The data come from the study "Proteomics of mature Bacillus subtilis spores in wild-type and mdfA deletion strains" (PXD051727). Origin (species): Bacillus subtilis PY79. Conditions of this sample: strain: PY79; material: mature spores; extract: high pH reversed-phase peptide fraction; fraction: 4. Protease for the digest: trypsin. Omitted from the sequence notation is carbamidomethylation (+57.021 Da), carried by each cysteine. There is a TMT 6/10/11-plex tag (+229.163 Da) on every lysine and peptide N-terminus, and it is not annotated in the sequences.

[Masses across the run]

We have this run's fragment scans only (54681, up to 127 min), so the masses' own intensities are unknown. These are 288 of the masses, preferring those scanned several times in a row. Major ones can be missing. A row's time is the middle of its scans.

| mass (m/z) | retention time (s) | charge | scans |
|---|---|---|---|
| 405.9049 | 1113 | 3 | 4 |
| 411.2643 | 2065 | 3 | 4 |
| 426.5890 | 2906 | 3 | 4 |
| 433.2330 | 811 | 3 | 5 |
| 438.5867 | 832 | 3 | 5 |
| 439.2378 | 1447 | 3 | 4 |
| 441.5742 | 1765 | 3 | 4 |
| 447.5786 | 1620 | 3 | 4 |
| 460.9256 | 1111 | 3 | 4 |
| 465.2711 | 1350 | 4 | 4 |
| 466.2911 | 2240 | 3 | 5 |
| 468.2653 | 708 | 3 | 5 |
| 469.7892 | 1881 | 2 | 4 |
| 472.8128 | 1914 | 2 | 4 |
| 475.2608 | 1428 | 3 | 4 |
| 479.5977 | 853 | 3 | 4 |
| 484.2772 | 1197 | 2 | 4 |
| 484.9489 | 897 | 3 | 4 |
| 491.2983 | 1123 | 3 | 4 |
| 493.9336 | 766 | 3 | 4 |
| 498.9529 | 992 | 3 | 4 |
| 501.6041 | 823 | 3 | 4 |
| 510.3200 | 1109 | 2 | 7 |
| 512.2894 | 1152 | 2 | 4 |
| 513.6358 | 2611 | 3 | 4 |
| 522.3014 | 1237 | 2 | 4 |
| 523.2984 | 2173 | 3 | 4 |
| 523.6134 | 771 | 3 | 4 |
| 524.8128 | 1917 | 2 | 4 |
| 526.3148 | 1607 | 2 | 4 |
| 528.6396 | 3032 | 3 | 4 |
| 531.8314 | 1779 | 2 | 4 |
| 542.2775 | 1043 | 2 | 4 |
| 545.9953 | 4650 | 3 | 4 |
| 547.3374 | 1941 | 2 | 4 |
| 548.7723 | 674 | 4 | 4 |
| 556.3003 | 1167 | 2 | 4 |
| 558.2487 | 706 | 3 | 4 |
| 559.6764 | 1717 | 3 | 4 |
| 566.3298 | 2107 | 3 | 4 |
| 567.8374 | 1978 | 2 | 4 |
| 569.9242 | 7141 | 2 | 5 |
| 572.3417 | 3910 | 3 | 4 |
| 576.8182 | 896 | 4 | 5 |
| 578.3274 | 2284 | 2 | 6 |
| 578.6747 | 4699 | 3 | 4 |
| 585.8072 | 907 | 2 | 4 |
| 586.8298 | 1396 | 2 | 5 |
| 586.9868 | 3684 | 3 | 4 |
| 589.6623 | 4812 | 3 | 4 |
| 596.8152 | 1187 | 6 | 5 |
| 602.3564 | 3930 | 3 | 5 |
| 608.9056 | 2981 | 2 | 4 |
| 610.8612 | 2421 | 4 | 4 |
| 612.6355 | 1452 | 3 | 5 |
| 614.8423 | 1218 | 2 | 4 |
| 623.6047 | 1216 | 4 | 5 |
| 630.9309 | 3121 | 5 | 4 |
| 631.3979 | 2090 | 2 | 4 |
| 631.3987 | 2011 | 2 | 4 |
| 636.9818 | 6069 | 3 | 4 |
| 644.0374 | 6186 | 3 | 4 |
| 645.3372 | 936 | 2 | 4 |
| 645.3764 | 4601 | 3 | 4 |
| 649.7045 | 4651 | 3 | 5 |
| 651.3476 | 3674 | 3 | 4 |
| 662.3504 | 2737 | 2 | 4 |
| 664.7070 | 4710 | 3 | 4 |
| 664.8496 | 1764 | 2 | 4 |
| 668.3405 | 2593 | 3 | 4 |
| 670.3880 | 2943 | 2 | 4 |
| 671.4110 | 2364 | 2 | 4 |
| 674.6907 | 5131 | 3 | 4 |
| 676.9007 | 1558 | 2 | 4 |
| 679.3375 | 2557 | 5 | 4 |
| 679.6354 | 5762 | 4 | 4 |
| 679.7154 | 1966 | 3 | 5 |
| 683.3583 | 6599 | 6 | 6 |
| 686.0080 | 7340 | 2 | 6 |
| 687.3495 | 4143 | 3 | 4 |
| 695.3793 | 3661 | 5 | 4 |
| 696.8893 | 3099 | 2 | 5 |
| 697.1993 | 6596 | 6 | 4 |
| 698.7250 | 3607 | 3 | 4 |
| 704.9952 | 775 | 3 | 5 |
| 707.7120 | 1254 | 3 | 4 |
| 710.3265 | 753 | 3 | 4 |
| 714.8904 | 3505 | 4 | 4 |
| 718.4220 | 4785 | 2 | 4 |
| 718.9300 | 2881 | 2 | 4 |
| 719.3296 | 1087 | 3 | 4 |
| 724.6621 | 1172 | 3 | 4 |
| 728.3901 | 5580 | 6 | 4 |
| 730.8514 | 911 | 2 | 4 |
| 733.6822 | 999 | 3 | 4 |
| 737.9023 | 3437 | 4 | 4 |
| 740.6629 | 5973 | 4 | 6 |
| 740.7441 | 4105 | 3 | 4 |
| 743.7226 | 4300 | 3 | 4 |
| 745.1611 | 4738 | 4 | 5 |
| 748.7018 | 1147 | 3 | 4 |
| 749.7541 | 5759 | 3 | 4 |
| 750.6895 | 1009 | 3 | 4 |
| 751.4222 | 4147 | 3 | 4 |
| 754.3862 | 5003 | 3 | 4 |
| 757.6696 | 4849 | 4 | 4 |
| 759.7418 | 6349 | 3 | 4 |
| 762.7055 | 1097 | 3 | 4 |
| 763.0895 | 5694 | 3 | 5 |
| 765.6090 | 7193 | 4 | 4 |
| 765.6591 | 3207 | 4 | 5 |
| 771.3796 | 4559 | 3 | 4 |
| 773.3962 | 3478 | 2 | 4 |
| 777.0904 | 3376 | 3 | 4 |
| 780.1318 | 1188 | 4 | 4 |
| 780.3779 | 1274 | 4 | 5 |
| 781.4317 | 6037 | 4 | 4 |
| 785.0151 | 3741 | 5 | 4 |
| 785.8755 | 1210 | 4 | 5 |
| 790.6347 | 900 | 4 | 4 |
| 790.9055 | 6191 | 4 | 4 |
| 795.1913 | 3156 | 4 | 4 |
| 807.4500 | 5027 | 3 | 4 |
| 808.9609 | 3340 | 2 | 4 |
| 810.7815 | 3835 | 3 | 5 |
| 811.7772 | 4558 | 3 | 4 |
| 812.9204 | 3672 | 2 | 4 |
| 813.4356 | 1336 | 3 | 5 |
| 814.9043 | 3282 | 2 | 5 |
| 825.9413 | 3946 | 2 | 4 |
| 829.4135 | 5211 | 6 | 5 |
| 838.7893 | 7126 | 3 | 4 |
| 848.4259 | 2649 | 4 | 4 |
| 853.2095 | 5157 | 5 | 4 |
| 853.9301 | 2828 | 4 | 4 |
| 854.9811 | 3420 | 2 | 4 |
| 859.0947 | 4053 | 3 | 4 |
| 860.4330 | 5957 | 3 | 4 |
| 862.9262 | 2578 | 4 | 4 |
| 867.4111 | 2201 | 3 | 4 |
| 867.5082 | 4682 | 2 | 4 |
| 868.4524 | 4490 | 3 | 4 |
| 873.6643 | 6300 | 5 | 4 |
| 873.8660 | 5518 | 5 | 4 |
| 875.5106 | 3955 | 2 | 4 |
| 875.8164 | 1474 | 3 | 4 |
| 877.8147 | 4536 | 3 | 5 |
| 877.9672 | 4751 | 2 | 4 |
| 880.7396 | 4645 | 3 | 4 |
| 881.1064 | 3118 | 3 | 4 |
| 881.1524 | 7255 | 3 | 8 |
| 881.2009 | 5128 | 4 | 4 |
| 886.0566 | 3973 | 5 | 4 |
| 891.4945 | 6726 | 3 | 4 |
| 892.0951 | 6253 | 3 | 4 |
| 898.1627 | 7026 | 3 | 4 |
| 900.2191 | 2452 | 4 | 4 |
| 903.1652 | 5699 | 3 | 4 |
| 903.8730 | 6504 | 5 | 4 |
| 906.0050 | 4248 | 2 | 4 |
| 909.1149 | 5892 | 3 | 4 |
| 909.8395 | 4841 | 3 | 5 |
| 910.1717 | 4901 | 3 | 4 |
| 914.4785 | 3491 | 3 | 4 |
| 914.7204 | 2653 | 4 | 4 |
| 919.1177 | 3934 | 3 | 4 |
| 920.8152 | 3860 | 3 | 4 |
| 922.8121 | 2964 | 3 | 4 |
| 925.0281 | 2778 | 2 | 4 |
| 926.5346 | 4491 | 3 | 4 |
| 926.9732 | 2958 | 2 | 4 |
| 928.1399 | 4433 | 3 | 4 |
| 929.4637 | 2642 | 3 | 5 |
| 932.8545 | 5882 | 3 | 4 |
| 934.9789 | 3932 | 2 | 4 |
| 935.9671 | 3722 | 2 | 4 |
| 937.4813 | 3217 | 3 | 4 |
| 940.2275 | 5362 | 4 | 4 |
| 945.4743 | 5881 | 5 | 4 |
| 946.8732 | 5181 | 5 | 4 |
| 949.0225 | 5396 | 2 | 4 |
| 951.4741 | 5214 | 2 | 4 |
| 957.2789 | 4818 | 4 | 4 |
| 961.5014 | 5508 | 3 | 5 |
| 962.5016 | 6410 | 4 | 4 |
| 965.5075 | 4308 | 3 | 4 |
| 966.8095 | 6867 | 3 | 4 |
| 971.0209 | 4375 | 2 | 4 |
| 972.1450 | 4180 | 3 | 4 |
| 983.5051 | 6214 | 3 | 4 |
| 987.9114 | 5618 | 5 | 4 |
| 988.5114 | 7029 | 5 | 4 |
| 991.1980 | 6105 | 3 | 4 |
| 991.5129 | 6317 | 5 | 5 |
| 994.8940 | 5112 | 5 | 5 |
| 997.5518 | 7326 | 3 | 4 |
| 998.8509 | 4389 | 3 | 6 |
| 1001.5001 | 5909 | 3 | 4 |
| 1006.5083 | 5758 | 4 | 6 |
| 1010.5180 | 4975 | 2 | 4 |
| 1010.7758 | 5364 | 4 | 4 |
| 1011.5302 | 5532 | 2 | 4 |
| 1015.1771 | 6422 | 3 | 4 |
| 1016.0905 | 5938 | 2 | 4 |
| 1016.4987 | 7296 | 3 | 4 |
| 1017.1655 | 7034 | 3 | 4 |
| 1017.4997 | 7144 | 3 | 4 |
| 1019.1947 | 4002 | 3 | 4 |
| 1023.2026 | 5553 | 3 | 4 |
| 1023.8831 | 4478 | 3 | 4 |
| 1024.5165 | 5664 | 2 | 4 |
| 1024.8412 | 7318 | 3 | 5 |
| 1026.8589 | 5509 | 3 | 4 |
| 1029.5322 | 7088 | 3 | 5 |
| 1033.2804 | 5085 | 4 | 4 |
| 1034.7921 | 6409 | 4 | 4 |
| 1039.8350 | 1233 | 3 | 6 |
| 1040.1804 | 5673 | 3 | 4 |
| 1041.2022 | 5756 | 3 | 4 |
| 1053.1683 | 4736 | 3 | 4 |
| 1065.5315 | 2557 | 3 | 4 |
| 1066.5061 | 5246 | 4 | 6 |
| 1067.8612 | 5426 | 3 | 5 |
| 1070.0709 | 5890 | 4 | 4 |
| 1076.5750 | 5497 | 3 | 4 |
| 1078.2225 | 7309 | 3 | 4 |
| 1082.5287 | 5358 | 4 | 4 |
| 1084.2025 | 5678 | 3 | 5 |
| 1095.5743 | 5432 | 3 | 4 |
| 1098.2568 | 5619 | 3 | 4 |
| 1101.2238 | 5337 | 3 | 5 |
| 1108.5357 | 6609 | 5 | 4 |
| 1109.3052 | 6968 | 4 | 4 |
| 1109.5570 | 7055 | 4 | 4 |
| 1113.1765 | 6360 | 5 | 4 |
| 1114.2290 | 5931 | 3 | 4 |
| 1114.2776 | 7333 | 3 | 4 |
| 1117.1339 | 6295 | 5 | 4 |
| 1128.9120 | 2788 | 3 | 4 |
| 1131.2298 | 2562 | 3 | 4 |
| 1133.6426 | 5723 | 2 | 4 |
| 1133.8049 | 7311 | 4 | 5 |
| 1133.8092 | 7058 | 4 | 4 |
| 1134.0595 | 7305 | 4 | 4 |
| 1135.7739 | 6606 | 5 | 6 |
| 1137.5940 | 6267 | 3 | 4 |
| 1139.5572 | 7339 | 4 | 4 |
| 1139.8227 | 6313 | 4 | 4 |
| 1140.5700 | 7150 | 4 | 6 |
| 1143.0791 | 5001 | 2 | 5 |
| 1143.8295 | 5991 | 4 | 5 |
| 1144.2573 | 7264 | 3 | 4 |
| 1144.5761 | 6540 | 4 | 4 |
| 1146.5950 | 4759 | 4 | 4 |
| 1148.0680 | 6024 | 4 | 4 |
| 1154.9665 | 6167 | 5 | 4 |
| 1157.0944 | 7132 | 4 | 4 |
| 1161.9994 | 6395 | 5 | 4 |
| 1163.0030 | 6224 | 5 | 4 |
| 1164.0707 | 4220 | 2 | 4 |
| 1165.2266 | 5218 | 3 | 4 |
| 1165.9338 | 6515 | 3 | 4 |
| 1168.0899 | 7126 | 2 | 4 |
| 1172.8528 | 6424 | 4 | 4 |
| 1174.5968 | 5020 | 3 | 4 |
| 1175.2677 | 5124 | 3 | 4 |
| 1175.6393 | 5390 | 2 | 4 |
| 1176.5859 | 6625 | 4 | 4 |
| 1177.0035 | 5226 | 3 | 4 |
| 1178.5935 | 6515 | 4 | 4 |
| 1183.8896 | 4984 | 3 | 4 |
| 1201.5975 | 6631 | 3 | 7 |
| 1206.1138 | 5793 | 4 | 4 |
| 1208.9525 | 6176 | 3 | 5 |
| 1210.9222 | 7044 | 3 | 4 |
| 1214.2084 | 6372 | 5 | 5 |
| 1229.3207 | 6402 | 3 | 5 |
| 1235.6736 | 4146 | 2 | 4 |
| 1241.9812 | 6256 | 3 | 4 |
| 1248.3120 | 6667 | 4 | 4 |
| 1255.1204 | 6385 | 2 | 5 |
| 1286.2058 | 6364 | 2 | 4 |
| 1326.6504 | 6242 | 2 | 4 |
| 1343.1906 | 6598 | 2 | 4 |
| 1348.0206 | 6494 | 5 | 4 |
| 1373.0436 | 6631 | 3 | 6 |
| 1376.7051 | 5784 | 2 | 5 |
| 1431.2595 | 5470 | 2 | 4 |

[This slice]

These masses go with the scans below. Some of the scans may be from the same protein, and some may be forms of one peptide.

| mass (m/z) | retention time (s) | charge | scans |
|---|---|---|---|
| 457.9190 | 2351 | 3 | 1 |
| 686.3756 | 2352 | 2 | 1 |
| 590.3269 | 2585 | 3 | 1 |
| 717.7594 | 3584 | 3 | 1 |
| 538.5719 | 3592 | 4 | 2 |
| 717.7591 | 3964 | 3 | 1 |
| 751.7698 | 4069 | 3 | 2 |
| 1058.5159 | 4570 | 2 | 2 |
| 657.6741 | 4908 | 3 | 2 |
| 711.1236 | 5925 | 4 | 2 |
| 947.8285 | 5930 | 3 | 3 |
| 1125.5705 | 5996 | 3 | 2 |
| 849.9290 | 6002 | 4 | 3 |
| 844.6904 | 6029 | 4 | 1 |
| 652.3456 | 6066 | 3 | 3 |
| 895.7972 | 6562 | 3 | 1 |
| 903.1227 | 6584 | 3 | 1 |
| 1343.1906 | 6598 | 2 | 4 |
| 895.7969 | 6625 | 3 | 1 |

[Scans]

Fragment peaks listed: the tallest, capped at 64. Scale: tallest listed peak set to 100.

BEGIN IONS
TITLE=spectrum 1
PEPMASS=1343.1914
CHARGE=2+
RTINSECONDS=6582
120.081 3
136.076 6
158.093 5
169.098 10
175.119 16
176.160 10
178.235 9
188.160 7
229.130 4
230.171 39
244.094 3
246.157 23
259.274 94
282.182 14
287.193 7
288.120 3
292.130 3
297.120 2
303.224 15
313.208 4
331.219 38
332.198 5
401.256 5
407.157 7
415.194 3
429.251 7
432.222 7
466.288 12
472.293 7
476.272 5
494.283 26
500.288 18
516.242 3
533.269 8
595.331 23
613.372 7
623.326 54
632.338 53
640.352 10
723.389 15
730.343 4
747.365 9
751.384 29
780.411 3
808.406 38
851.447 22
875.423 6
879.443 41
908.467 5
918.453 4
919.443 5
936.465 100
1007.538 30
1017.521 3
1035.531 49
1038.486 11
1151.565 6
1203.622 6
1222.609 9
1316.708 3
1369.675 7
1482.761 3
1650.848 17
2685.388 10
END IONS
Possible sequences:
1) TYEQGAGVPALFAIYQDVTGEAR - almost certain, 99%
Marked peaks: 936.47 is b7; 623.33 is b3; 632.34 is y6; 1035.53 is b8; 879.44 is b6; 230.17 is tag ion; 808.41 is b5; 331.22 is b1; 1007.54 is a8; 751.38 is b4; 494.28 is b2; 246.16 is y2; 595.33 is a3; 851.45 is a6; 500.29 is PALFA internal; 1650.85 is y15; 175.12 is y1; 303.22 is a1; 723.39 is a4; 282.18 is PAL internal; 466.29 is a2; 1038.49 is y9; 169.10 is PA internal; 2685.39 is prec; 747.37 is y7; 1222.61 is y11; 533.27 is y5; 429.25 is PALF internal; 1369.68 is y12; 613.37 is PALFAI internal; 432.22 is y4; 407.16 is YQD internal; 875.42 is y8; 136.08 is Imm-Y; 1203.62 is b10; 1151.57 is y10; 332.20 is ALF internal; 908.47 is a7; 919.44 is b7-NH3; 476.27 is b2-H2O; 158.09 is y1-NH3; 229.13 is y2-NH3; 918.45 is b7-H2O; 730.34 is y7-NH3; 780.41 is a5; 244.09 is QD internal; 292.13 is YQ internal; 1017.52 is b8-H2O; 120.08 is Imm-F; 288.12 is TGE internal; 516.24 is y5-NH3; 415.19 is y4-NH3; 1316.71 is b11; 1482.76 is y13

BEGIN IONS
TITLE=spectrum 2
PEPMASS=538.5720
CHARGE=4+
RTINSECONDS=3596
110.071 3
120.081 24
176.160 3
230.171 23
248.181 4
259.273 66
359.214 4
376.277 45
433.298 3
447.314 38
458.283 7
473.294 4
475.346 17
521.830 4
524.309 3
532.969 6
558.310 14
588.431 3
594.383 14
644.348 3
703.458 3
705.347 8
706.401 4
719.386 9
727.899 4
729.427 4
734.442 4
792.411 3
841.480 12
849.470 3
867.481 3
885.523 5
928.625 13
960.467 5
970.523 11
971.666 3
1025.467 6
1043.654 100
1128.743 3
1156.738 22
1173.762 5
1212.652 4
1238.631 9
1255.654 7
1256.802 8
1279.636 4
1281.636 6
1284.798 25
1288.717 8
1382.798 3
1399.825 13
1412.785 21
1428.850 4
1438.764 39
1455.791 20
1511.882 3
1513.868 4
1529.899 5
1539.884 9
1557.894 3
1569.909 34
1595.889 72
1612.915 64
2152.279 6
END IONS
Possible sequences:
1) EVLKDIQN[+0.9840]GTFAK - almost certain, 99%
Marked peaks: 1043.65 is b5; 376.28 is y1; 447.31 is y2; 1284.80 is b7; 120.08 is Imm-F; 230.17 is tag ion; 1156.74 is b6; 594.38 is y3; 1399.83 is b8; 928.63 is b4; 1539.88 is b10-H2O; 1256.80 is a7; 458.28 is b2; 1529.90 is a10; 359.21 is b1; 734.44 is y5-H2O; 867.48 is y6; 1128.74 is a6; 1557.89 is b10; 849.47 is y6-H2O; 1382.80 is b8-NH3

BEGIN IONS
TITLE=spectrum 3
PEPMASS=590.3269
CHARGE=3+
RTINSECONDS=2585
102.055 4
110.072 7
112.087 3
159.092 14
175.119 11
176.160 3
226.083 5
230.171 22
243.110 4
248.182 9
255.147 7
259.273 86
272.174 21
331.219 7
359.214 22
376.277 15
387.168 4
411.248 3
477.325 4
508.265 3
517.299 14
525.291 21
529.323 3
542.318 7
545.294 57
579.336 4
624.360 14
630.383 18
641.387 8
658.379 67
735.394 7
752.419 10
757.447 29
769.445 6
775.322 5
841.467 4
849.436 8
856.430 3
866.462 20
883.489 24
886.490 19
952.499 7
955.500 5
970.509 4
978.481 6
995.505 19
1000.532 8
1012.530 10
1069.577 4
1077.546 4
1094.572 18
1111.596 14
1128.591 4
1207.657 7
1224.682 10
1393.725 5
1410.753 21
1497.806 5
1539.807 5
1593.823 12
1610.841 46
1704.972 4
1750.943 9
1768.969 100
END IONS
Possible sequences:
1) EWIVENQVNRPR - almost certain, 99%
Marked peaks: 1768.97 is prec; 658.38 is b3; 545.29 is b2; 757.45 is b4; 883.49 is y7; 359.21 is b1; 230.17 is tag ion; 525.29 is y4-NH3; 1410.75 is y11; 272.17 is y2; 866.46 is y7-NH3; 886.49 is b5; 995.51 is y8-NH3; 1094.57 is y9-NH3; 630.38 is a3; 624.36 is y5-NH3; 517.30 is a2; 1111.60 is y9; 159.09 is Imm-W; 175.12 is y1; 1012.53 is y8; 1224.68 is y10; 752.42 is y6-NH3; 1000.53 is b6; 641.39 is y5; 331.22 is a1; 1207.66 is y10-NH3; 255.15 is y2-NH3; 542.32 is y4; 769.45 is y6; 1497.81 is b10; 102.06 is Imm-E; 243.11 is NQ internal; 1128.59 is b7; 112.09 is Imm-R-NH3; 411.25 is y3-NH3

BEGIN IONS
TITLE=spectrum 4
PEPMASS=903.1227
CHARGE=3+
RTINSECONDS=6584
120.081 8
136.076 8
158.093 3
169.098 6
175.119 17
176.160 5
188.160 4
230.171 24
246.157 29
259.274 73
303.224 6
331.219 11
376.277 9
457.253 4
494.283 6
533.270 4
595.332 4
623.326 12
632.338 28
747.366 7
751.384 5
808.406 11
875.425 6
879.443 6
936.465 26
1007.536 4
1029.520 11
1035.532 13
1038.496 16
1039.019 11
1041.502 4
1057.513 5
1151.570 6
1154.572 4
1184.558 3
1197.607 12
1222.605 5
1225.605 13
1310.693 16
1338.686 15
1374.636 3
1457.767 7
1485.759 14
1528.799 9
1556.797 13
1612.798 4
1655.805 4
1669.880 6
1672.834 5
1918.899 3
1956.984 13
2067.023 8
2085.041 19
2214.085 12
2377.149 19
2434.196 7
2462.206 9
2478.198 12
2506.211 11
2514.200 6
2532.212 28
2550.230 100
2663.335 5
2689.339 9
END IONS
Possible sequences: no peptide assigned

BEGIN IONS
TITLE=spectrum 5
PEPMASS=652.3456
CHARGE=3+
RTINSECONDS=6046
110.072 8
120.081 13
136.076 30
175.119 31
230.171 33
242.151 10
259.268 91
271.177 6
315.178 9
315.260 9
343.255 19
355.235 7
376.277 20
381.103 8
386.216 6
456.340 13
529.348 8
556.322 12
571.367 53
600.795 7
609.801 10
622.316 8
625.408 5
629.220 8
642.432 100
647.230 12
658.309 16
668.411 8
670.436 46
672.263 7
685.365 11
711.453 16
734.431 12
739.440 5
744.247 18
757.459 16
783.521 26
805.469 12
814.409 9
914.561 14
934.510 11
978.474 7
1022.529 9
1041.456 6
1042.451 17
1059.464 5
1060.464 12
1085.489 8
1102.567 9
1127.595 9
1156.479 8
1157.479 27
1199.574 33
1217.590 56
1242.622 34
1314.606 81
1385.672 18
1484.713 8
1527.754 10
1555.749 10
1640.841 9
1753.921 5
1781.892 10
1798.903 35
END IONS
Possible sequences:
1) LIVDLMYEEGLAGM[+15.9949]R - highly likely, 85%
2) something unlisted - less likely, 15%
Marked peaks: 670.44 is b4; 230.17 is tag ion; 175.12 is y1; 136.08 is Imm-Y; 783.52 is b5; 343.26 is b1; 914.56 is b6; 456.34 is b2; 556.32 is y6-CH4SO; 685.37 is y7-CH4SO; 814.41 is y8-CH4SO; 315.26 is a1; 315.18 is y3-CH4SO; 386.22 is y4-CH4SO

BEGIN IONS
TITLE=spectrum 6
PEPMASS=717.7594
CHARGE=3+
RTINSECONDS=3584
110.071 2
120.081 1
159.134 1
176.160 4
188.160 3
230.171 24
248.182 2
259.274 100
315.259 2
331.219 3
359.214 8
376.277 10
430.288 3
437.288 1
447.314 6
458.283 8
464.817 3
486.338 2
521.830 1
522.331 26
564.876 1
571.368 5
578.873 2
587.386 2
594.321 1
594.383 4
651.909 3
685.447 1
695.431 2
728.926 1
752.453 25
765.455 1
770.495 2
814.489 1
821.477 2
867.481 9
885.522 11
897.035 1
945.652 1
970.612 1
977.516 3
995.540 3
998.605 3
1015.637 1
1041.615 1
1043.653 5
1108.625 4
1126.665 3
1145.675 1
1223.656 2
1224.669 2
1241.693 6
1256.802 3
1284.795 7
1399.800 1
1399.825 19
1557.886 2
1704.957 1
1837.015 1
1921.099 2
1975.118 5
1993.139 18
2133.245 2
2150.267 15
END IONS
The same neutral mass as scan 2, in a different charge state and at about the same time. Recurring here: scan 2's b5, b7, b8, b10, y1, y2, y3 and y6.
Possible sequences:
1) EVLKDIQN[+0.9840]GTFAK - almost certain, 99%
Marked peaks: 522.33 is b5²⁺; 752.45 is y5; 230.17 is tag ion; 1399.83 is b8; 376.28 is y1; 867.48 is y6; 359.21 is b1; 458.28 is b2; 1284.80 is b7; 447.31 is y2; 1043.65 is b5; 571.37 is b3; 594.38 is y3; 1108.63 is y8; 331.22 is a1; 995.54 is y7; 464.82 is b4²⁺; 1256.80 is a7; 430.29 is a2; 578.87 is b6²⁺; 695.43 is y4; 1557.89 is b10; 1224.67 is y9+i; 1223.66 is y9; 685.45 is VLKD internal; 120.08 is Imm-F; 1704.96 is b11; 897.04 is y12²⁺; 728.93 is b9²⁺

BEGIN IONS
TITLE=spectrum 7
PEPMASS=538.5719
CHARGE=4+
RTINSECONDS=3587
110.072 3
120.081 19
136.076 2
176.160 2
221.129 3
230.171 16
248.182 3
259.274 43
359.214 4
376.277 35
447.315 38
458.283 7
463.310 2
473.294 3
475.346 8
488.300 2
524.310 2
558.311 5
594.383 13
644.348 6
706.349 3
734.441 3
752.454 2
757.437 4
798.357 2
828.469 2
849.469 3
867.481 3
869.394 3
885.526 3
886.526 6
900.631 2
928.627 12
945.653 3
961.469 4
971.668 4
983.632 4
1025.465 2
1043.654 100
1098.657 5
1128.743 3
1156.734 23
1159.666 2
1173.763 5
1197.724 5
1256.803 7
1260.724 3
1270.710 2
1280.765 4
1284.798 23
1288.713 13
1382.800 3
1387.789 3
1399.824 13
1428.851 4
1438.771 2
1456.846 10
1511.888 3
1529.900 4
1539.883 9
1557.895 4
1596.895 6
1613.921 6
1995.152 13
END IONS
The same precursor as scan 2 and at about the same time. Recurring here: scan 2's b6, b7, b8, b10, y1, y2, y3 and y6.
Possible sequences:
1) EVLKDIQN[+0.9840]GTFAK - almost certain, 99%
Marked peaks: 1043.65 is b5; 447.32 is y2; 376.28 is y1; 1284.80 is b7; 1156.73 is b6; 120.08 is Imm-F; 230.17 is tag ion; 594.38 is y3; 1399.82 is b8; 928.63 is b4; 1456.85 is b9; 1539.88 is b10-H2O; 458.28 is b2; 1256.80 is a7; 1529.90 is a10; 359.21 is b1; 1428.85 is a9; 1557.90 is b10; 1128.74 is a6; 867.48 is y6; 734.44 is y5-H2O; 849.47 is y6-H2O; 1382.80 is b8-NH3; 473.29 is KD internal; 900.63 is a4; 752.45 is y5

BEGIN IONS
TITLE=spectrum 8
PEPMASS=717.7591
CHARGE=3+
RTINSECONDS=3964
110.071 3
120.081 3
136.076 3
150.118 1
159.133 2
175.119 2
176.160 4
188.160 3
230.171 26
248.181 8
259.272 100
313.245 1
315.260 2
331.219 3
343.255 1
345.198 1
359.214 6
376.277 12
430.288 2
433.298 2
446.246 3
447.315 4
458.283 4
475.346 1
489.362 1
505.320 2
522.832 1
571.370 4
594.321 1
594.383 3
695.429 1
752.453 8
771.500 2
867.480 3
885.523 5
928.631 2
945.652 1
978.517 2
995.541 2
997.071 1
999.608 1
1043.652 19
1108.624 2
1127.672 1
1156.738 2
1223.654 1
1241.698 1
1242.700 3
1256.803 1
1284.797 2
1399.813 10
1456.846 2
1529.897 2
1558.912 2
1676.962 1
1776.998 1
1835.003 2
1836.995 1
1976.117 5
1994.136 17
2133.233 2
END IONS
Same precursor as scan 6, but 6 min later. The peaks in common include that scan's y2, y3, y4, y5, y6, y7, y8 and y9.
Possible sequences:
1) EVLKDIQN[+0.9840]GTFAK - almost certain, 99%
Marked peaks: 230.17 is tag ion; 1043.65 is b5; 376.28 is y1; 1399.81 is b8; 752.45 is y5; 359.21 is b1; 458.28 is b2; 447.32 is y2; 571.37 is b3; 120.08 is Imm-F; 867.48 is y6; 331.22 is a1; 594.38 is y3; 1108.62 is y8; 995.54 is y7; 1284.80 is b7; 928.63 is b4; 1456.85 is b9; 430.29 is a2; 1156.74 is b6; 978.52 is y7-NH3; 1223.65 is y9; 695.43 is y4; 1676.96 is y11-NH3; 1256.80 is a7

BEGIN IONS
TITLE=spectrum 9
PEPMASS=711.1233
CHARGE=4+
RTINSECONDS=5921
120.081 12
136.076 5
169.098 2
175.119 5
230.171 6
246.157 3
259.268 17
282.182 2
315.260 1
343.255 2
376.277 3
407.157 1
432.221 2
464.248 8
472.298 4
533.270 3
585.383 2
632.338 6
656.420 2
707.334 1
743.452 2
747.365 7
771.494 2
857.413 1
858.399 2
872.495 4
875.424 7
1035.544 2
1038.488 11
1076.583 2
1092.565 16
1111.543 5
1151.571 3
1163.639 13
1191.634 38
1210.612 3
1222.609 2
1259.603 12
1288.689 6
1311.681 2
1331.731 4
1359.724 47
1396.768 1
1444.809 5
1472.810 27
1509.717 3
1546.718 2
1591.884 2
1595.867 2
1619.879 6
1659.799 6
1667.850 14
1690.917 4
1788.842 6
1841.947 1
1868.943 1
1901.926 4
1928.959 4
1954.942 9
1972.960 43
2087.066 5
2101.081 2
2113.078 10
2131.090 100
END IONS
Relative to scan 1, this peptide measures about 156.10 Da heavier. Recurring here: scan 1's y4, y5, y6, y7, y8, y9, y10 and y11. Shifted by that mass: that scan's b6 to 1035.54 (b7 here), b7 to 1092.57 (b8 here), b8 to 1191.63 (b9 here), b10 to 1359.72 (b11 here), b11 to 1472.81 (b12 here).
Possible sequences:
1) RTYEQGAGVPALFAIYQDVTGEAR - almost certain, 99%
Marked peaks: 1359.72 is b11; 1191.63 is b9; 1472.81 is b12; 1092.57 is b8; 1163.64 is a9; 120.08 is Imm-F; 1038.49 is y9; 747.37 is y7; 875.42 is y8; 230.17 is tag ion; 1619.88 is b13; 632.34 is y6; 1288.69 is b10; 1444.81 is a12; 175.12 is y1; 136.08 is Imm-Y; 1331.73 is a11; 1690.92 is b14; 1151.57 is y10; 246.16 is y2; 533.27 is y5; 858.40 is y8-NH3; 432.22 is y4; 1222.61 is y11; 1035.54 is b7; 282.18 is PAL internal; 1591.88 is a13; 857.41 is y8-H2O; 407.16 is YQD internal

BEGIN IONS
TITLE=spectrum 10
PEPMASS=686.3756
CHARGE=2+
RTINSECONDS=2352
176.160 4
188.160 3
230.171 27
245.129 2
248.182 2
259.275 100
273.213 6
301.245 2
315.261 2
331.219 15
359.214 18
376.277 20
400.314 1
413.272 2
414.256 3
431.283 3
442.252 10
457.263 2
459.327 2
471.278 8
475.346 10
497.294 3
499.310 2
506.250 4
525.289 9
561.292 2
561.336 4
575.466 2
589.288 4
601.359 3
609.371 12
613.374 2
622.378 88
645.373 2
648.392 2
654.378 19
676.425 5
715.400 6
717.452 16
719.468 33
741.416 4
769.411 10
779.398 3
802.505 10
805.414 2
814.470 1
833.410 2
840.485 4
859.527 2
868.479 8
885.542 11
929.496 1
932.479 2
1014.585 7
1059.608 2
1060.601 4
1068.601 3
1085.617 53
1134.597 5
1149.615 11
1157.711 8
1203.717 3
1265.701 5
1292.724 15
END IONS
Possible sequences:
1) EM[+15.9949]M[+15.9949]PFVK - almost certain, 99%
Marked peaks: 719.47 is y4; 230.17 is tag ion; 376.28 is y1; 654.38 is prec-CH4SO²⁺; 359.21 is b1; 331.22 is a1; 442.25 is b2-CH4SO; 475.35 is y2; 802.51 is y5-CH4SO; 589.29 is b3-CH4SO; 506.25 is b2; 833.41 is b5-CH4SO; 932.48 is b6-CH4SO

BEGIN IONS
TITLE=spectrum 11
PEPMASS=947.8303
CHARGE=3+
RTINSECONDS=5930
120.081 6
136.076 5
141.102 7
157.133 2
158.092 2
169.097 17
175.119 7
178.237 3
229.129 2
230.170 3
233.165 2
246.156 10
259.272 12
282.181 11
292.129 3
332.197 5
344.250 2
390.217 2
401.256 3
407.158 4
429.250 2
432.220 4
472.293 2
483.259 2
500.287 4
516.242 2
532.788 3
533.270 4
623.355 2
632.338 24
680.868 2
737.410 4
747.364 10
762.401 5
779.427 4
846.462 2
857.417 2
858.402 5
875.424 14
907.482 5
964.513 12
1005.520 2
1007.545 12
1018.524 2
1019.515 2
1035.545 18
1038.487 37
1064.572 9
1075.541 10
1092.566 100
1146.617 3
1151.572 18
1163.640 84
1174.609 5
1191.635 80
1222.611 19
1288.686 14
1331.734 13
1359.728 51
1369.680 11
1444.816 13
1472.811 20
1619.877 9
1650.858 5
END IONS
The same neutral mass as scan 9, at another charge and at about the same time. Shared peaks include that scan's y4, y5, y6, y7, y8, y9, y10 and y11.
Possible sequences:
1) RTYEQGAGVPALFAIYQDVTGEAR - almost certain, 99%
Marked peaks: 1092.57 is b8; 1163.64 is a9; 1191.64 is b9; 1359.73 is b11; 1038.49 is y9; 632.34 is y6; 1472.81 is b12; 1222.61 is y11; 1035.55 is b7; 1151.57 is y10; 169.10 is PA internal; 1288.69 is b10; 875.42 is y8; 1331.73 is a11; 1444.82 is a12; 964.51 is b6; 1007.55 is a7; 282.18 is PAL internal; 1369.68 is y12; 747.36 is y7; 246.16 is y2; 1075.54 is b8-NH3; 1619.88 is b13; 1064.57 is a8; 175.12 is y1; 141.10 is PA-CO internal; 120.08 is Imm-F; 1650.86 is y15; 136.08 is Imm-Y; 1174.61 is b9-NH3; 762.40 is b4-NH3; 907.48 is b5; 332.20 is ALF internal; 858.40 is y8-NH3; 779.43 is b4; 533.27 is y5; 407.16 is YQD internal; 432.22 is y4; 500.29 is PALFA internal; 230.17 is tag ion; 292.13 is YQ internal; 390.22 is b4²⁺; 516.24 is y5-NH3; 857.42 is y8-H2O; 429.25 is PALF internal; 229.13 is y2-NH3; 1018.52 is b7-NH3; 158.09 is y1-NH3

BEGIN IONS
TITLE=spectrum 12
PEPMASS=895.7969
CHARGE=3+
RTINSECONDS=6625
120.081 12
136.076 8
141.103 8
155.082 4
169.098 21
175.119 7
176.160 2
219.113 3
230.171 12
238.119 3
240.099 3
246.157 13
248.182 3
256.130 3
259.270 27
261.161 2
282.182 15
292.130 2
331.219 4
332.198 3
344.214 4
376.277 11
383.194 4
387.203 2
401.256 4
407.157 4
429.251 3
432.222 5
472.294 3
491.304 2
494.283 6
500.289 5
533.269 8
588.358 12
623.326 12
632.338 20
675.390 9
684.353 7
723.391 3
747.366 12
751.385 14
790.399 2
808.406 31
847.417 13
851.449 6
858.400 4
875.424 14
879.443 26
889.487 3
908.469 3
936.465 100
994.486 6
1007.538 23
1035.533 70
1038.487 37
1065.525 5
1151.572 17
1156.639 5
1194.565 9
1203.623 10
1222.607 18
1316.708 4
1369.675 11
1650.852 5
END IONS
The same neutral mass as scan 1, in a different charge state. Recurring here: that scan's y6, y7, y8, y9, y10, y11, y12 and y15.
Possible sequences:
1) TYEQGAGVPALFAIYQDVTGEAR - almost certain, 99%
Marked peaks: 936.47 is b7; 1035.53 is b8; 1038.49 is y9; 808.41 is b5; 879.44 is b6; 1007.54 is a8; 169.10 is PA internal; 632.34 is y6; 1222.61 is y11; 1151.57 is y10; 282.18 is PAL internal; 875.42 is y8; 751.39 is b4; 246.16 is y2; 120.08 is Imm-F; 747.37 is y7; 623.33 is b3; 230.17 is tag ion; 1369.68 is y12; 1203.62 is b10; 136.08 is Imm-Y; 141.10 is PA-CO internal; 533.27 is y5; 175.12 is y1; 494.28 is b2; 851.45 is a6; 500.29 is PALFA internal; 1650.85 is y15; 432.22 is y4; 407.16 is YQD internal; 858.40 is y8-NH3; 1316.71 is b11; 331.22 is b1; 723.39 is a4; 429.25 is PALF internal; 908.47 is a7; 332.20 is ALF internal; 219.11 is FA internal; 292.13 is YQ internal; 261.16 is LF internal; 790.40 is b5-H2O

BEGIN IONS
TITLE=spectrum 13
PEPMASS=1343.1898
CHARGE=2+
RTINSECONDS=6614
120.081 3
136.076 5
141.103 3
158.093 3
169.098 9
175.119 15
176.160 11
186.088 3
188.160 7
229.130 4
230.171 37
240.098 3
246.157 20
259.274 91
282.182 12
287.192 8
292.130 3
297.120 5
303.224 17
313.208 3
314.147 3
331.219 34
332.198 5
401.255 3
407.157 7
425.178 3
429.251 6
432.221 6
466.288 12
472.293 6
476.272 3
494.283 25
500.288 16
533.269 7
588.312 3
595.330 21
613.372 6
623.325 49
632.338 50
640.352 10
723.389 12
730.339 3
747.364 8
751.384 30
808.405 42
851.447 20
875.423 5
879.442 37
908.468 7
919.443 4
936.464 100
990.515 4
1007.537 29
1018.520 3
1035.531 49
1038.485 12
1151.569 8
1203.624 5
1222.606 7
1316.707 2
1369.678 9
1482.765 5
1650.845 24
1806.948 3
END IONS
The same precursor as scan 1. The peaks in common include that scan's y7, y8, y9, y10, y11, y12, y13 and y15.
Possible sequences:
1) TYEQGAGVPALFAIYQDVTGEAR - almost certain, 99%
Marked peaks: 936.46 is b7; 632.34 is y6; 1035.53 is b8; 623.33 is b3; 808.41 is b5; 230.17 is tag ion; 879.44 is b6; 331.22 is b1; 751.38 is b4; 1007.54 is a8; 494.28 is b2; 1650.85 is y15; 595.33 is a3; 246.16 is y2; 851.45 is a6; 303.22 is a1; 500.29 is PALFA internal; 175.12 is y1; 466.29 is a2; 723.39 is a4; 282.18 is PAL internal; 1038.49 is y9; 169.10 is PA internal; 1369.68 is y12; 747.36 is y7; 1151.57 is y10; 1222.61 is y11; 407.16 is YQD internal; 533.27 is y5; 908.47 is a7; 613.37 is PALFAI internal; 432.22 is y4; 429.25 is PALF internal; 875.42 is y8; 1203.62 is b10; 332.20 is ALF internal; 1482.77 is y13; 136.08 is Imm-Y; 919.44 is b7-NH3; 229.13 is y2-NH3; 1806.95 is y17; 158.09 is y1-NH3; 314.15 is QGAG internal; 120.08 is Imm-F; 186.09 is QG internal; 476.27 is b2-H2O; 730.34 is y7-NH3; 141.10 is PA-CO internal; 292.13 is YQ internal; 1316.71 is b11

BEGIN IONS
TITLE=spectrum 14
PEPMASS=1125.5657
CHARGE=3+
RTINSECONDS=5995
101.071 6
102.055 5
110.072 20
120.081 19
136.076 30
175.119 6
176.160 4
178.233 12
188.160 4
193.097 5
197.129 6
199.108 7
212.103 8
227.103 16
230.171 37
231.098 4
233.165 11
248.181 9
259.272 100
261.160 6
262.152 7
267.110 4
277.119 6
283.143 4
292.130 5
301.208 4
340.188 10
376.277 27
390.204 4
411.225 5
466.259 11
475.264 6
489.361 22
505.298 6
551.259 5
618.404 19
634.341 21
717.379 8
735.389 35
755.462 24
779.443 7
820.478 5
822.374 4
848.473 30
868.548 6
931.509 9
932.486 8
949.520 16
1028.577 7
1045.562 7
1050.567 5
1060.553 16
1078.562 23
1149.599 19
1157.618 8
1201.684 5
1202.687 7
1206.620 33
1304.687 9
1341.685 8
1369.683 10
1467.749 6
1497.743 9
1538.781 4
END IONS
Possible sequences:
1) AGFETLTEAGYQPELAYFECLHELK - highly likely, 90%
Marked peaks: 230.17 is tag ion; 735.39 is b5; 1206.62 is b10; 848.47 is b6; 136.08 is Imm-Y; 376.28 is y1; 755.46 is y4; 1078.56 is b8; 489.36 is y2; 634.34 is b4; 110.07 is Imm-H; 1149.60 is b9; 120.08 is Imm-F; 618.40 is y3; 949.52 is b7; 1060.55 is b8-H2O; 227.10 is PE internal; 1369.68 is b11; 340.19 is PEL internal; 931.51 is b7-H2O; 1304.69 is y8; 1497.74 is b12; 1157.62 is y7; 1341.69 is a11; 717.38 is b5-H2O; 1028.58 is y6; 199.11 is PE-CO internal; 505.30 is b3; 277.12 is FE internal; 101.07 is Imm-Q; 1467.75 is y9; 868.55 is y5; 102.06 is Imm-E; 411.23 is PELA internal; 820.48 is a6; 292.13 is YQ internal; 1050.57 is a8; 1538.78 is y10; 301.21 is b1; 267.11 is HE internal; 231.10 is ET internal

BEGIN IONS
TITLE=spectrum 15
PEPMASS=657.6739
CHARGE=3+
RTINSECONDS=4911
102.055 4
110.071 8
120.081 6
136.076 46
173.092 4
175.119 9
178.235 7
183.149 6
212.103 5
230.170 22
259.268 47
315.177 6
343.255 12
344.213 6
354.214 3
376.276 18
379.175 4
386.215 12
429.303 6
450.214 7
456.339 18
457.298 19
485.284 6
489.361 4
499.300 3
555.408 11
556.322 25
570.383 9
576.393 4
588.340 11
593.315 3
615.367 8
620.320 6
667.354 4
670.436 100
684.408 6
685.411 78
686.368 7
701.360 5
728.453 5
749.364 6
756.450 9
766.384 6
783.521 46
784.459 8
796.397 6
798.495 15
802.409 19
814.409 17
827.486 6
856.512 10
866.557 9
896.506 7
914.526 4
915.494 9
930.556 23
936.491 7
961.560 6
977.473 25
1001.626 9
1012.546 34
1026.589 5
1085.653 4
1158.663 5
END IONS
Against scan 5, this peptide measures about 15.98 Da heavier. Shared peaks include that scan's b1, b2, b4, b5 and y1. Shifted by that mass: scan 5's b6 to 930.56.
Possible sequences:
1) LIVDLM[+15.9949]YEEGLAGM[+15.9949]R - almost certain, 99%
Marked peaks: 670.44 is b4; 783.52 is b5; 136.08 is Imm-Y; 977.47 is y9-CH4SO; 556.32 is y6-CH4SO; 930.56 is b6; 230.17 is tag ion; 456.34 is b2; 814.41 is y8-CH4SO; 343.26 is b1; 386.22 is y4-CH4SO; 555.41 is b3; 175.12 is y1; 866.56 is b6-CH4SO; 450.21 is y4; 620.32 is y6; 315.18 is y3-CH4SO; 749.36 is y7; 1158.66 is b8-CH4SO; 379.18 is y3; 102.06 is Imm-E; 499.30 is y5-CH4SO

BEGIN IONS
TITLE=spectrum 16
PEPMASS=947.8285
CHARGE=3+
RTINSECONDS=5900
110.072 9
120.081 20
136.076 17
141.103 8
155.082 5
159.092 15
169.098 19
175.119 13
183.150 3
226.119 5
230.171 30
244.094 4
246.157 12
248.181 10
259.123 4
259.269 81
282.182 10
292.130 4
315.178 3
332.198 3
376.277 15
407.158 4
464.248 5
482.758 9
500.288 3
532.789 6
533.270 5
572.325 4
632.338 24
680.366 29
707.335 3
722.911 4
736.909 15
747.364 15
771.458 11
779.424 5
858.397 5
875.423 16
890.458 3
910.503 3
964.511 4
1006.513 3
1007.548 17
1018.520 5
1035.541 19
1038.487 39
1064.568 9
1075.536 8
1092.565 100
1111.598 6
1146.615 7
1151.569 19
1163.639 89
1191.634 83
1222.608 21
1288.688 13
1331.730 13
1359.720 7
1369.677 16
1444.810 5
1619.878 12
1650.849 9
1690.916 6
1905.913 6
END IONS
Same neutral mass as scan 9, at another charge and at about the same time. Recurring here: scan 9's y2, y5, y6, y7, y8, y9, y10 and y11.
Possible sequences:
1) RTYEQGAGVPALFAIYQDVTGEAR - almost certain, 99%
Marked peaks: 1092.57 is b8; 1163.64 is a9; 1191.63 is b9; 1038.49 is y9; 230.17 is tag ion; 680.37 is b11²⁺; 632.34 is y6; 1222.61 is y11; 120.08 is Imm-F; 1151.57 is y10; 169.10 is PA internal; 1035.54 is b7; 136.08 is Imm-Y; 1007.55 is a7; 1369.68 is y12; 875.42 is y8; 747.36 is y7; 736.91 is b12²⁺; 1331.73 is a11; 175.12 is y1; 1288.69 is b10; 1619.88 is b13; 246.16 is y2; 282.18 is PAL internal; 482.76 is b6²⁺; 1064.57 is a8; 1650.85 is y15; 141.10 is PA-CO internal; 1075.54 is b8-NH3; 1359.72 is b11; 1690.92 is b14; 779.42 is b4; 533.27 is y5; 858.40 is y8-NH3; 1018.52 is b7-NH3; 407.16 is YQD internal; 244.09 is QD internal; 292.13 is YQ internal; 964.51 is b6; 500.29 is PALFA internal; 890.46 is b5-NH3; 332.20 is ALF internal

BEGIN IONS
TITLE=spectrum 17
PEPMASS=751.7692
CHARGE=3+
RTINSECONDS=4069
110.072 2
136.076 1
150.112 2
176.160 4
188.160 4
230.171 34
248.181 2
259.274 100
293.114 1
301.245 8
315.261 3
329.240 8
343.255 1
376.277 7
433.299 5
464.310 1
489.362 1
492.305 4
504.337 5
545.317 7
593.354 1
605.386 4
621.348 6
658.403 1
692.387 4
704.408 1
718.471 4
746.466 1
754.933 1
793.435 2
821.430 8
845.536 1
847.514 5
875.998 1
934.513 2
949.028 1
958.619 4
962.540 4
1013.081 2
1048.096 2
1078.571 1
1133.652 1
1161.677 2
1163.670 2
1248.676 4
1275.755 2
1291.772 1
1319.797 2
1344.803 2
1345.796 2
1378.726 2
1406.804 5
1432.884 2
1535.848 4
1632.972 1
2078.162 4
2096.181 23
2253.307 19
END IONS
Possible sequences:
1) VYEAEIKDELTAGK - almost certain, 99%
Marked peaks: 230.17 is tag ion; 2253.31 is prec; 329.24 is b1; 821.43 is b5; 301.25 is a1; 376.28 is y1; 621.35 is b3; 504.34 is y3; 847.51 is y6; 433.30 is y2; 1406.80 is b8; 605.39 is y4; 492.31 is b2; 1535.85 is b9; 962.54 is y7; 718.47 is y5; 692.39 is b4; 934.51 is b6; 1432.88 is y9; 793.44 is a5; 1319.80 is y8; 1632.97 is y11; 136.08 is Imm-Y; 1291.77 is b7; 593.35 is a3; 464.31 is a2
Looks chimeric with: ISDLVQEIK [z=2] - 489.36 is y2; 545.32 is b3; 658.40 is b4; 746.47 is y4; 845.54 is y5; 958.62 is y6

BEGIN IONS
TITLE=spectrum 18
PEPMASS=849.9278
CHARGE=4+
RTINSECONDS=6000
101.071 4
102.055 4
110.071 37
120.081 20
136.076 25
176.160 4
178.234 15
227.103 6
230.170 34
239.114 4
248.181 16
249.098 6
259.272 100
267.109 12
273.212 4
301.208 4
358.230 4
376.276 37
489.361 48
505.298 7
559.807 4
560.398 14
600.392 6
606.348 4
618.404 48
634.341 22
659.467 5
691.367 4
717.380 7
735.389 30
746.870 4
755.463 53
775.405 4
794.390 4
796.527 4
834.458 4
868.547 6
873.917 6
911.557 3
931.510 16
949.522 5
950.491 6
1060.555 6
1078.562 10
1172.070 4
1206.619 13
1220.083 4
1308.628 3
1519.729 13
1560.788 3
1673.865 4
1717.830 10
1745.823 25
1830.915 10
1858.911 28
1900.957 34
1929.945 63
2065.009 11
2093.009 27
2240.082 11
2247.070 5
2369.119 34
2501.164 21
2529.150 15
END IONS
Against scan 14, the neutral mass is about 22.01 Da heavier. Recurring here: that scan's b7, b8, b10, y1, y2, y3, y4 and y5.
Possible sequences:
1) AGFETLTEAGYQPELAYFECLHELK and a sodium ion in place of a proton (+21.982 Da), position not fixed by the fragments - highly likely, 90%
Marked peaks: 1929.95 is b16; 755.46 is y4; 489.36 is y2; 618.40 is y3; 110.07 is Imm-H; 376.28 is y1; 230.17 is tag ion; 2369.12 is b19; 735.39 is b5; 1858.91 is b15; 2093.01 is b17; 136.08 is Imm-Y; 1745.82 is b14; 634.34 is b4; 2501.16 is a20; 120.08 is Imm-F; 931.51 is b7-H2O; 2529.15 is b20; 1206.62 is b10; 267.11 is HE internal; 2240.08 is b18; 2065.01 is a17; 1717.83 is a14; 1078.56 is b8; 1830.92 is a15; 717.38 is b5-H2O; 505.30 is b3; 1060.56 is b8-H2O; 600.39 is y3-H2O; 868.55 is y5; 249.10 is HE-H2O internal; 949.52 is b7; 239.11 is HE-CO internal; 301.21 is b1; 102.06 is Imm-E; 358.23 is b2; 101.07 is Imm-Q; 273.21 is a1; 606.35 is a4

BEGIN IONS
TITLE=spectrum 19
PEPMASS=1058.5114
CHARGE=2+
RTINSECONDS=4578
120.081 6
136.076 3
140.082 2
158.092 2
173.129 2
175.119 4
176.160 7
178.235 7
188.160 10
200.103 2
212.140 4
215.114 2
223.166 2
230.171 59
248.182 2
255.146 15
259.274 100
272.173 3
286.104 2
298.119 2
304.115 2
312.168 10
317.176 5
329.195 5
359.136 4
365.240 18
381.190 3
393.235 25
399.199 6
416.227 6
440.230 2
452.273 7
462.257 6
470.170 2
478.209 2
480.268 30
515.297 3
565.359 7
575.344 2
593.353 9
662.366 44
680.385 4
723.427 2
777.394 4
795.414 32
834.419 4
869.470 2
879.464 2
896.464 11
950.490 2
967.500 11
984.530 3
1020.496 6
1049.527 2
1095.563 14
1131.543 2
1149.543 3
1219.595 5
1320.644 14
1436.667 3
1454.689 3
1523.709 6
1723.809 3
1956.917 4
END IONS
Possible sequences:
1) YSISDTAQWGDFVSGPR via the M+1 peak - more likely than not, 80%
2) YSISDTAQ[+0.9840]WGDFVSGPR - less likely, 10%
The 1 Da shift has two readings: isotope or deamidation.
Marked peaks for the leading candidate: 230.17 is tag ion; 662.37 is y6; 795.41 is b5; 480.27 is b2; 393.24 is b1; 365.24 is a1; 255.15 is y2-NH3; 1095.56 is b8; 1320.64 is y12; 967.50 is b7; 896.46 is b6; 312.17 is y3-NH3; 593.35 is b3; 452.27 is a2; 565.36 is a3; 1020.50 is y9; 120.08 is Imm-F; 416.23 is y4; 462.26 is b2-H2O; 399.20 is y4-NH3; 329.20 is y3; 1219.60 is y11; 834.42 is y8; 777.39 is y7; 359.14 is WGD internal; 680.39 is b4; 175.12 is y1; 272.17 is y2; 1436.67 is b11-NH3; 515.30 is y5; 136.08 is Imm-Y; 158.09 is y1-NH3; 200.10 is AQ internal; 304.12 is SDT internal; 575.34 is b3-H2O; 286.10 is SDT-H2O internal

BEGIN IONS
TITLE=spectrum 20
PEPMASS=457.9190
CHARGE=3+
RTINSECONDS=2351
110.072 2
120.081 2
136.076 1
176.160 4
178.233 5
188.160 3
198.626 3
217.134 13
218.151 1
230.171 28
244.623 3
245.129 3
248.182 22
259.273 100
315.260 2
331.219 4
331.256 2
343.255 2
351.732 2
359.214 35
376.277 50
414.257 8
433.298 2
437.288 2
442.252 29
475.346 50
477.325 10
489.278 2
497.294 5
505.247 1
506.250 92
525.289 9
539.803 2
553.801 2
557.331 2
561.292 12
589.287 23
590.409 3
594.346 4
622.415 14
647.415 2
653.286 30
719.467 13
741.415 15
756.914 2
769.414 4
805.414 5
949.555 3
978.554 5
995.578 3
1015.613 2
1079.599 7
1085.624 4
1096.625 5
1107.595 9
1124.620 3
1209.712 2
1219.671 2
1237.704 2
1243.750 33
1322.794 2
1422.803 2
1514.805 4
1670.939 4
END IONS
The same neutral mass as scan 10, at another charge and at about the same time. The peaks in common include scan 10's b1, b2, y1, y2 and y4.
Possible sequences:
1) EM[+15.9949]M[+15.9949]PFVK - almost certain, 99%
Marked peaks: 506.25 is b2; 475.35 is y2; 376.28 is y1; 359.21 is b1; 653.29 is b3; 442.25 is b2-CH4SO; 230.17 is tag ion; 589.29 is b3-CH4SO; 622.42 is y3; 217.13 is PF-CO internal; 719.47 is y4; 331.22 is a1; 245.13 is PF internal; 120.08 is Imm-F

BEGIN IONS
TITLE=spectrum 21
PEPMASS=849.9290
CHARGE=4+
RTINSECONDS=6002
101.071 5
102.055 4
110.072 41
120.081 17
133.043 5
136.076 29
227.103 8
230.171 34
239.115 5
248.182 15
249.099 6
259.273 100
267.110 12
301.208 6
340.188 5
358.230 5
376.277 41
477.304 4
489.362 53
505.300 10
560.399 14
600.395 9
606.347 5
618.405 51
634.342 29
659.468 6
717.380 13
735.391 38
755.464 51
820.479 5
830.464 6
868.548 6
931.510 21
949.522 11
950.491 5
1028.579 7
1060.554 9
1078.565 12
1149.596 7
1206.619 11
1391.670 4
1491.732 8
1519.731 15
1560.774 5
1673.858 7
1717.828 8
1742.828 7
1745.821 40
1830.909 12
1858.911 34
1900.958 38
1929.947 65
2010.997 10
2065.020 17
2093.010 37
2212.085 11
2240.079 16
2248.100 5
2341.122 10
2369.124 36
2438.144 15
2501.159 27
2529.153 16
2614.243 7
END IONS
Same neutral mass and time as scan 18, whose b17, b18, b19, b20, y2, y3, y4 and y5 are here too. So it is probably the same peptide, though this scan can't settle it alone.
Possible sequences: no peptide assigned

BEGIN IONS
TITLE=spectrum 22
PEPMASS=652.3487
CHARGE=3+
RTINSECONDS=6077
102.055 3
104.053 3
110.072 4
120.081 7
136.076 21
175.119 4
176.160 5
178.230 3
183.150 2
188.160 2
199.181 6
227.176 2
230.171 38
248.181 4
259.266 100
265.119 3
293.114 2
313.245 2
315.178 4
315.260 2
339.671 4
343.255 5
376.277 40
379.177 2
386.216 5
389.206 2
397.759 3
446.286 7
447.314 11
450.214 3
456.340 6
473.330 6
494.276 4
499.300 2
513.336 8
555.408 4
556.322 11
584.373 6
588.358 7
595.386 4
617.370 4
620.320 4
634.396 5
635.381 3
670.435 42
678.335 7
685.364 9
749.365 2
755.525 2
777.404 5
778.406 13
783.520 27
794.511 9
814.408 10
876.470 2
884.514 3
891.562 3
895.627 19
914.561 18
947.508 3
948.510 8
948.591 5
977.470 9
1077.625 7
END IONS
The same precursor as scan 5. Shared peaks include that scan's b1, b2, b4, b5, b6 and y1.
Possible sequences:
1) LIVDLMYEEGLAGM[+15.9949]R - highly likely, 90%
Marked peaks: 670.44 is b4; 230.17 is tag ion; 783.52 is b5; 136.08 is Imm-Y; 914.56 is b6; 556.32 is y6-CH4SO; 814.41 is y8-CH4SO; 685.36 is y7-CH4SO; 977.47 is y9-CH4SO; 1077.63 is b7; 456.34 is b2; 386.22 is y4-CH4SO; 343.26 is b1; 175.12 is y1; 315.18 is y3-CH4SO; 620.32 is y6; 555.41 is b3; 450.21 is y4; 104.05 is Imm-M; 102.06 is Imm-E; 755.53 is a5; 379.18 is y3; 749.37 is y7; 315.26 is a1; 499.30 is y5-CH4SO

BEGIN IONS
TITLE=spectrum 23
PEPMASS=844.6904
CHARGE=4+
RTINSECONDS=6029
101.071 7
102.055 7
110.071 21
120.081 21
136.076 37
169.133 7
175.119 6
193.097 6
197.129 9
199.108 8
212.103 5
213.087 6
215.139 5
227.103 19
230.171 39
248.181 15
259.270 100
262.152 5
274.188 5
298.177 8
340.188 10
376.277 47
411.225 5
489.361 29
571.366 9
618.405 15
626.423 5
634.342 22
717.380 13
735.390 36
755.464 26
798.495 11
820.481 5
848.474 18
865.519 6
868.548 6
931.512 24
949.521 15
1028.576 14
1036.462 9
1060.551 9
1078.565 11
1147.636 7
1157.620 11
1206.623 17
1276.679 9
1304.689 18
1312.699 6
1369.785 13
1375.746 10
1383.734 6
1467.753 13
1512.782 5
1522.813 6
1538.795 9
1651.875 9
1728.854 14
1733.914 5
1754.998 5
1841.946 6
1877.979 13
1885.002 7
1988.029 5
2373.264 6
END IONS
Possible sequences:
1) AGFETLTEAGYQPELAYFECLHELK via the M+1 peak - highly likely, 90%
Marked peaks: 376.28 is y1; 230.17 is tag ion; 136.08 is Imm-Y; 735.39 is b5; 489.36 is y2; 755.46 is y4; 931.51 is b7-H2O; 634.34 is b4; 120.08 is Imm-F; 110.07 is Imm-H; 227.10 is PE internal; 848.47 is b6; 1304.69 is y8; 1206.62 is b10; 618.41 is y3; 949.52 is b7; 1028.58 is y6; 1877.98 is y13; 1467.75 is y9; 717.38 is b5-H2O; 1157.62 is y7; 1078.57 is b8; 340.19 is PEL internal; 1538.80 is y10; 1060.55 is b8-H2O; 197.13 is TL-H2O internal; 1651.88 is y11; 199.11 is PE-CO internal; 101.07 is Imm-Q; 102.06 is Imm-E; 868.55 is y5; 411.23 is PELA internal; 1988.03 is y14-H2O; 820.48 is a6; 215.14 is TL internal

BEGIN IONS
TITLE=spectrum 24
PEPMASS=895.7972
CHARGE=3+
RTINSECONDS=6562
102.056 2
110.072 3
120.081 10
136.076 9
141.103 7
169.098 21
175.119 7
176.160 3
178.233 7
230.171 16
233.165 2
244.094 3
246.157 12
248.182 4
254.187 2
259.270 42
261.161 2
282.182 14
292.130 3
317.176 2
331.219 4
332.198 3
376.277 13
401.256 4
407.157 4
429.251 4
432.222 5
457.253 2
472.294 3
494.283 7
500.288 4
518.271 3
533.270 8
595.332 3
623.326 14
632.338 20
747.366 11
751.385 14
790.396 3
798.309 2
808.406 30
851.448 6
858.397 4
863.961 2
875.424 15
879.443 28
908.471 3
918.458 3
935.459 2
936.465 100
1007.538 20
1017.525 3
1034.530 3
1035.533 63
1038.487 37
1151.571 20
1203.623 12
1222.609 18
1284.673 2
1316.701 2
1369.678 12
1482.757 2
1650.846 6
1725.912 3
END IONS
Same precursor as scan 12. The peaks in common include scan 12's y6, y7, y8, y9, y10, y11, y12 and y15.
Possible sequences:
1) TYEQGAGVPALFAIYQDVTGEAR - almost certain, 99%
Marked peaks: 936.47 is b7; 1035.53 is b8; 1038.49 is y9; 808.41 is b5; 879.44 is b6; 169.10 is PA internal; 1151.57 is y10; 1007.54 is a8; 632.34 is y6; 1222.61 is y11; 230.17 is tag ion; 875.42 is y8; 751.39 is b4; 282.18 is PAL internal; 623.33 is b3; 1369.68 is y12; 246.16 is y2; 1203.62 is b10; 747.37 is y7; 120.08 is Imm-F; 136.08 is Imm-Y; 533.27 is y5; 175.12 is y1; 141.10 is PA-CO internal; 494.28 is b2; 1650.85 is y15; 851.45 is a6; 432.22 is y4; 500.29 is PALFA internal; 331.22 is b1; 858.40 is y8-NH3; 407.16 is YQD internal; 429.25 is PALF internal; 790.40 is b5-H2O; 244.09 is QD internal; 332.20 is ALF internal; 595.33 is a3; 918.46 is b7-H2O; 908.47 is a7; 292.13 is YQ internal; 1017.53 is b8-H2O; 1482.76 is y13; 102.06 is Imm-E; 261.16 is LF internal; 1316.70 is b11; 233.17 is LF-CO internal

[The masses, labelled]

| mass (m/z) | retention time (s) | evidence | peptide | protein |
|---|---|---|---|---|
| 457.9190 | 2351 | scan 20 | EM[+15.9949]M[+15.9949]PFVK | ilvC |
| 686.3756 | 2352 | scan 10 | EM[+15.9949]M[+15.9949]PFVK | ilvC |
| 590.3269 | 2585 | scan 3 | EWIVENQVNRPR | ilvC |
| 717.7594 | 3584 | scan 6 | EVLKDIQN[+0.9840]GTFAK | ilvC |
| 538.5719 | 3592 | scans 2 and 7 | EVLKDIQN[+0.9840]GTFAK | ilvC |
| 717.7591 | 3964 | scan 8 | EVLKDIQN[+0.9840]GTFAK | ilvC |
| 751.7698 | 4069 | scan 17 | VYEAEIKDELTAGK | ilvC |
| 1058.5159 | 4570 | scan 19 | YSISDTAQWGDFVSGPR via the M+1 peak (uncertain) | ilvC |
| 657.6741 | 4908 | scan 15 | LIVDLM[+15.9949]YEEGLAGM[+15.9949]R | ilvC |
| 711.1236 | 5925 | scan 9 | RTYEQGAGVPALFAIYQDVTGEAR | ilvC |
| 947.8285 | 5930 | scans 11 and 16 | RTYEQGAGVPALFAIYQDVTGEAR | ilvC |
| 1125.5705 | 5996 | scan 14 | AGFETLTEAGYQPELAYFECLHELK | ilvC |
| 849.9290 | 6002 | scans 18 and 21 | AGFETLTEAGYQPELAYFECLHELK plus a sodium ion in place of a proton (+21.982 Da), site not determined | ilvC |
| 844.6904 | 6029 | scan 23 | AGFETLTEAGYQPELAYFECLHELK via the M+1 peak | ilvC |
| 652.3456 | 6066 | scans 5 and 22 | LIVDLMYEEGLAGM[+15.9949]R | ilvC |
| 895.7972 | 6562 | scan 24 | TYEQGAGVPALFAIYQDVTGEAR | ilvC |
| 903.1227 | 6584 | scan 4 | unassigned | - |
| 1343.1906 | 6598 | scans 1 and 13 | TYEQGAGVPALFAIYQDVTGEAR | ilvC |
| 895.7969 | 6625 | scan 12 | TYEQGAGVPALFAIYQDVTGEAR | ilvC |

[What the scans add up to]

- Scans 1, 2, 3, 5, 6, 7, 8, 9, 10, 11, 12, 13, 14, 15, 16, 17, 18, 19, 20, 22, 23 and 24: 9 peptides of Ketol-acid reductoisomerase (NADP(+)) (ilvC, P37253). These scans cover residues 88-101, 138-161, 208-264, 276-300 and 322-328 of its 342 residues.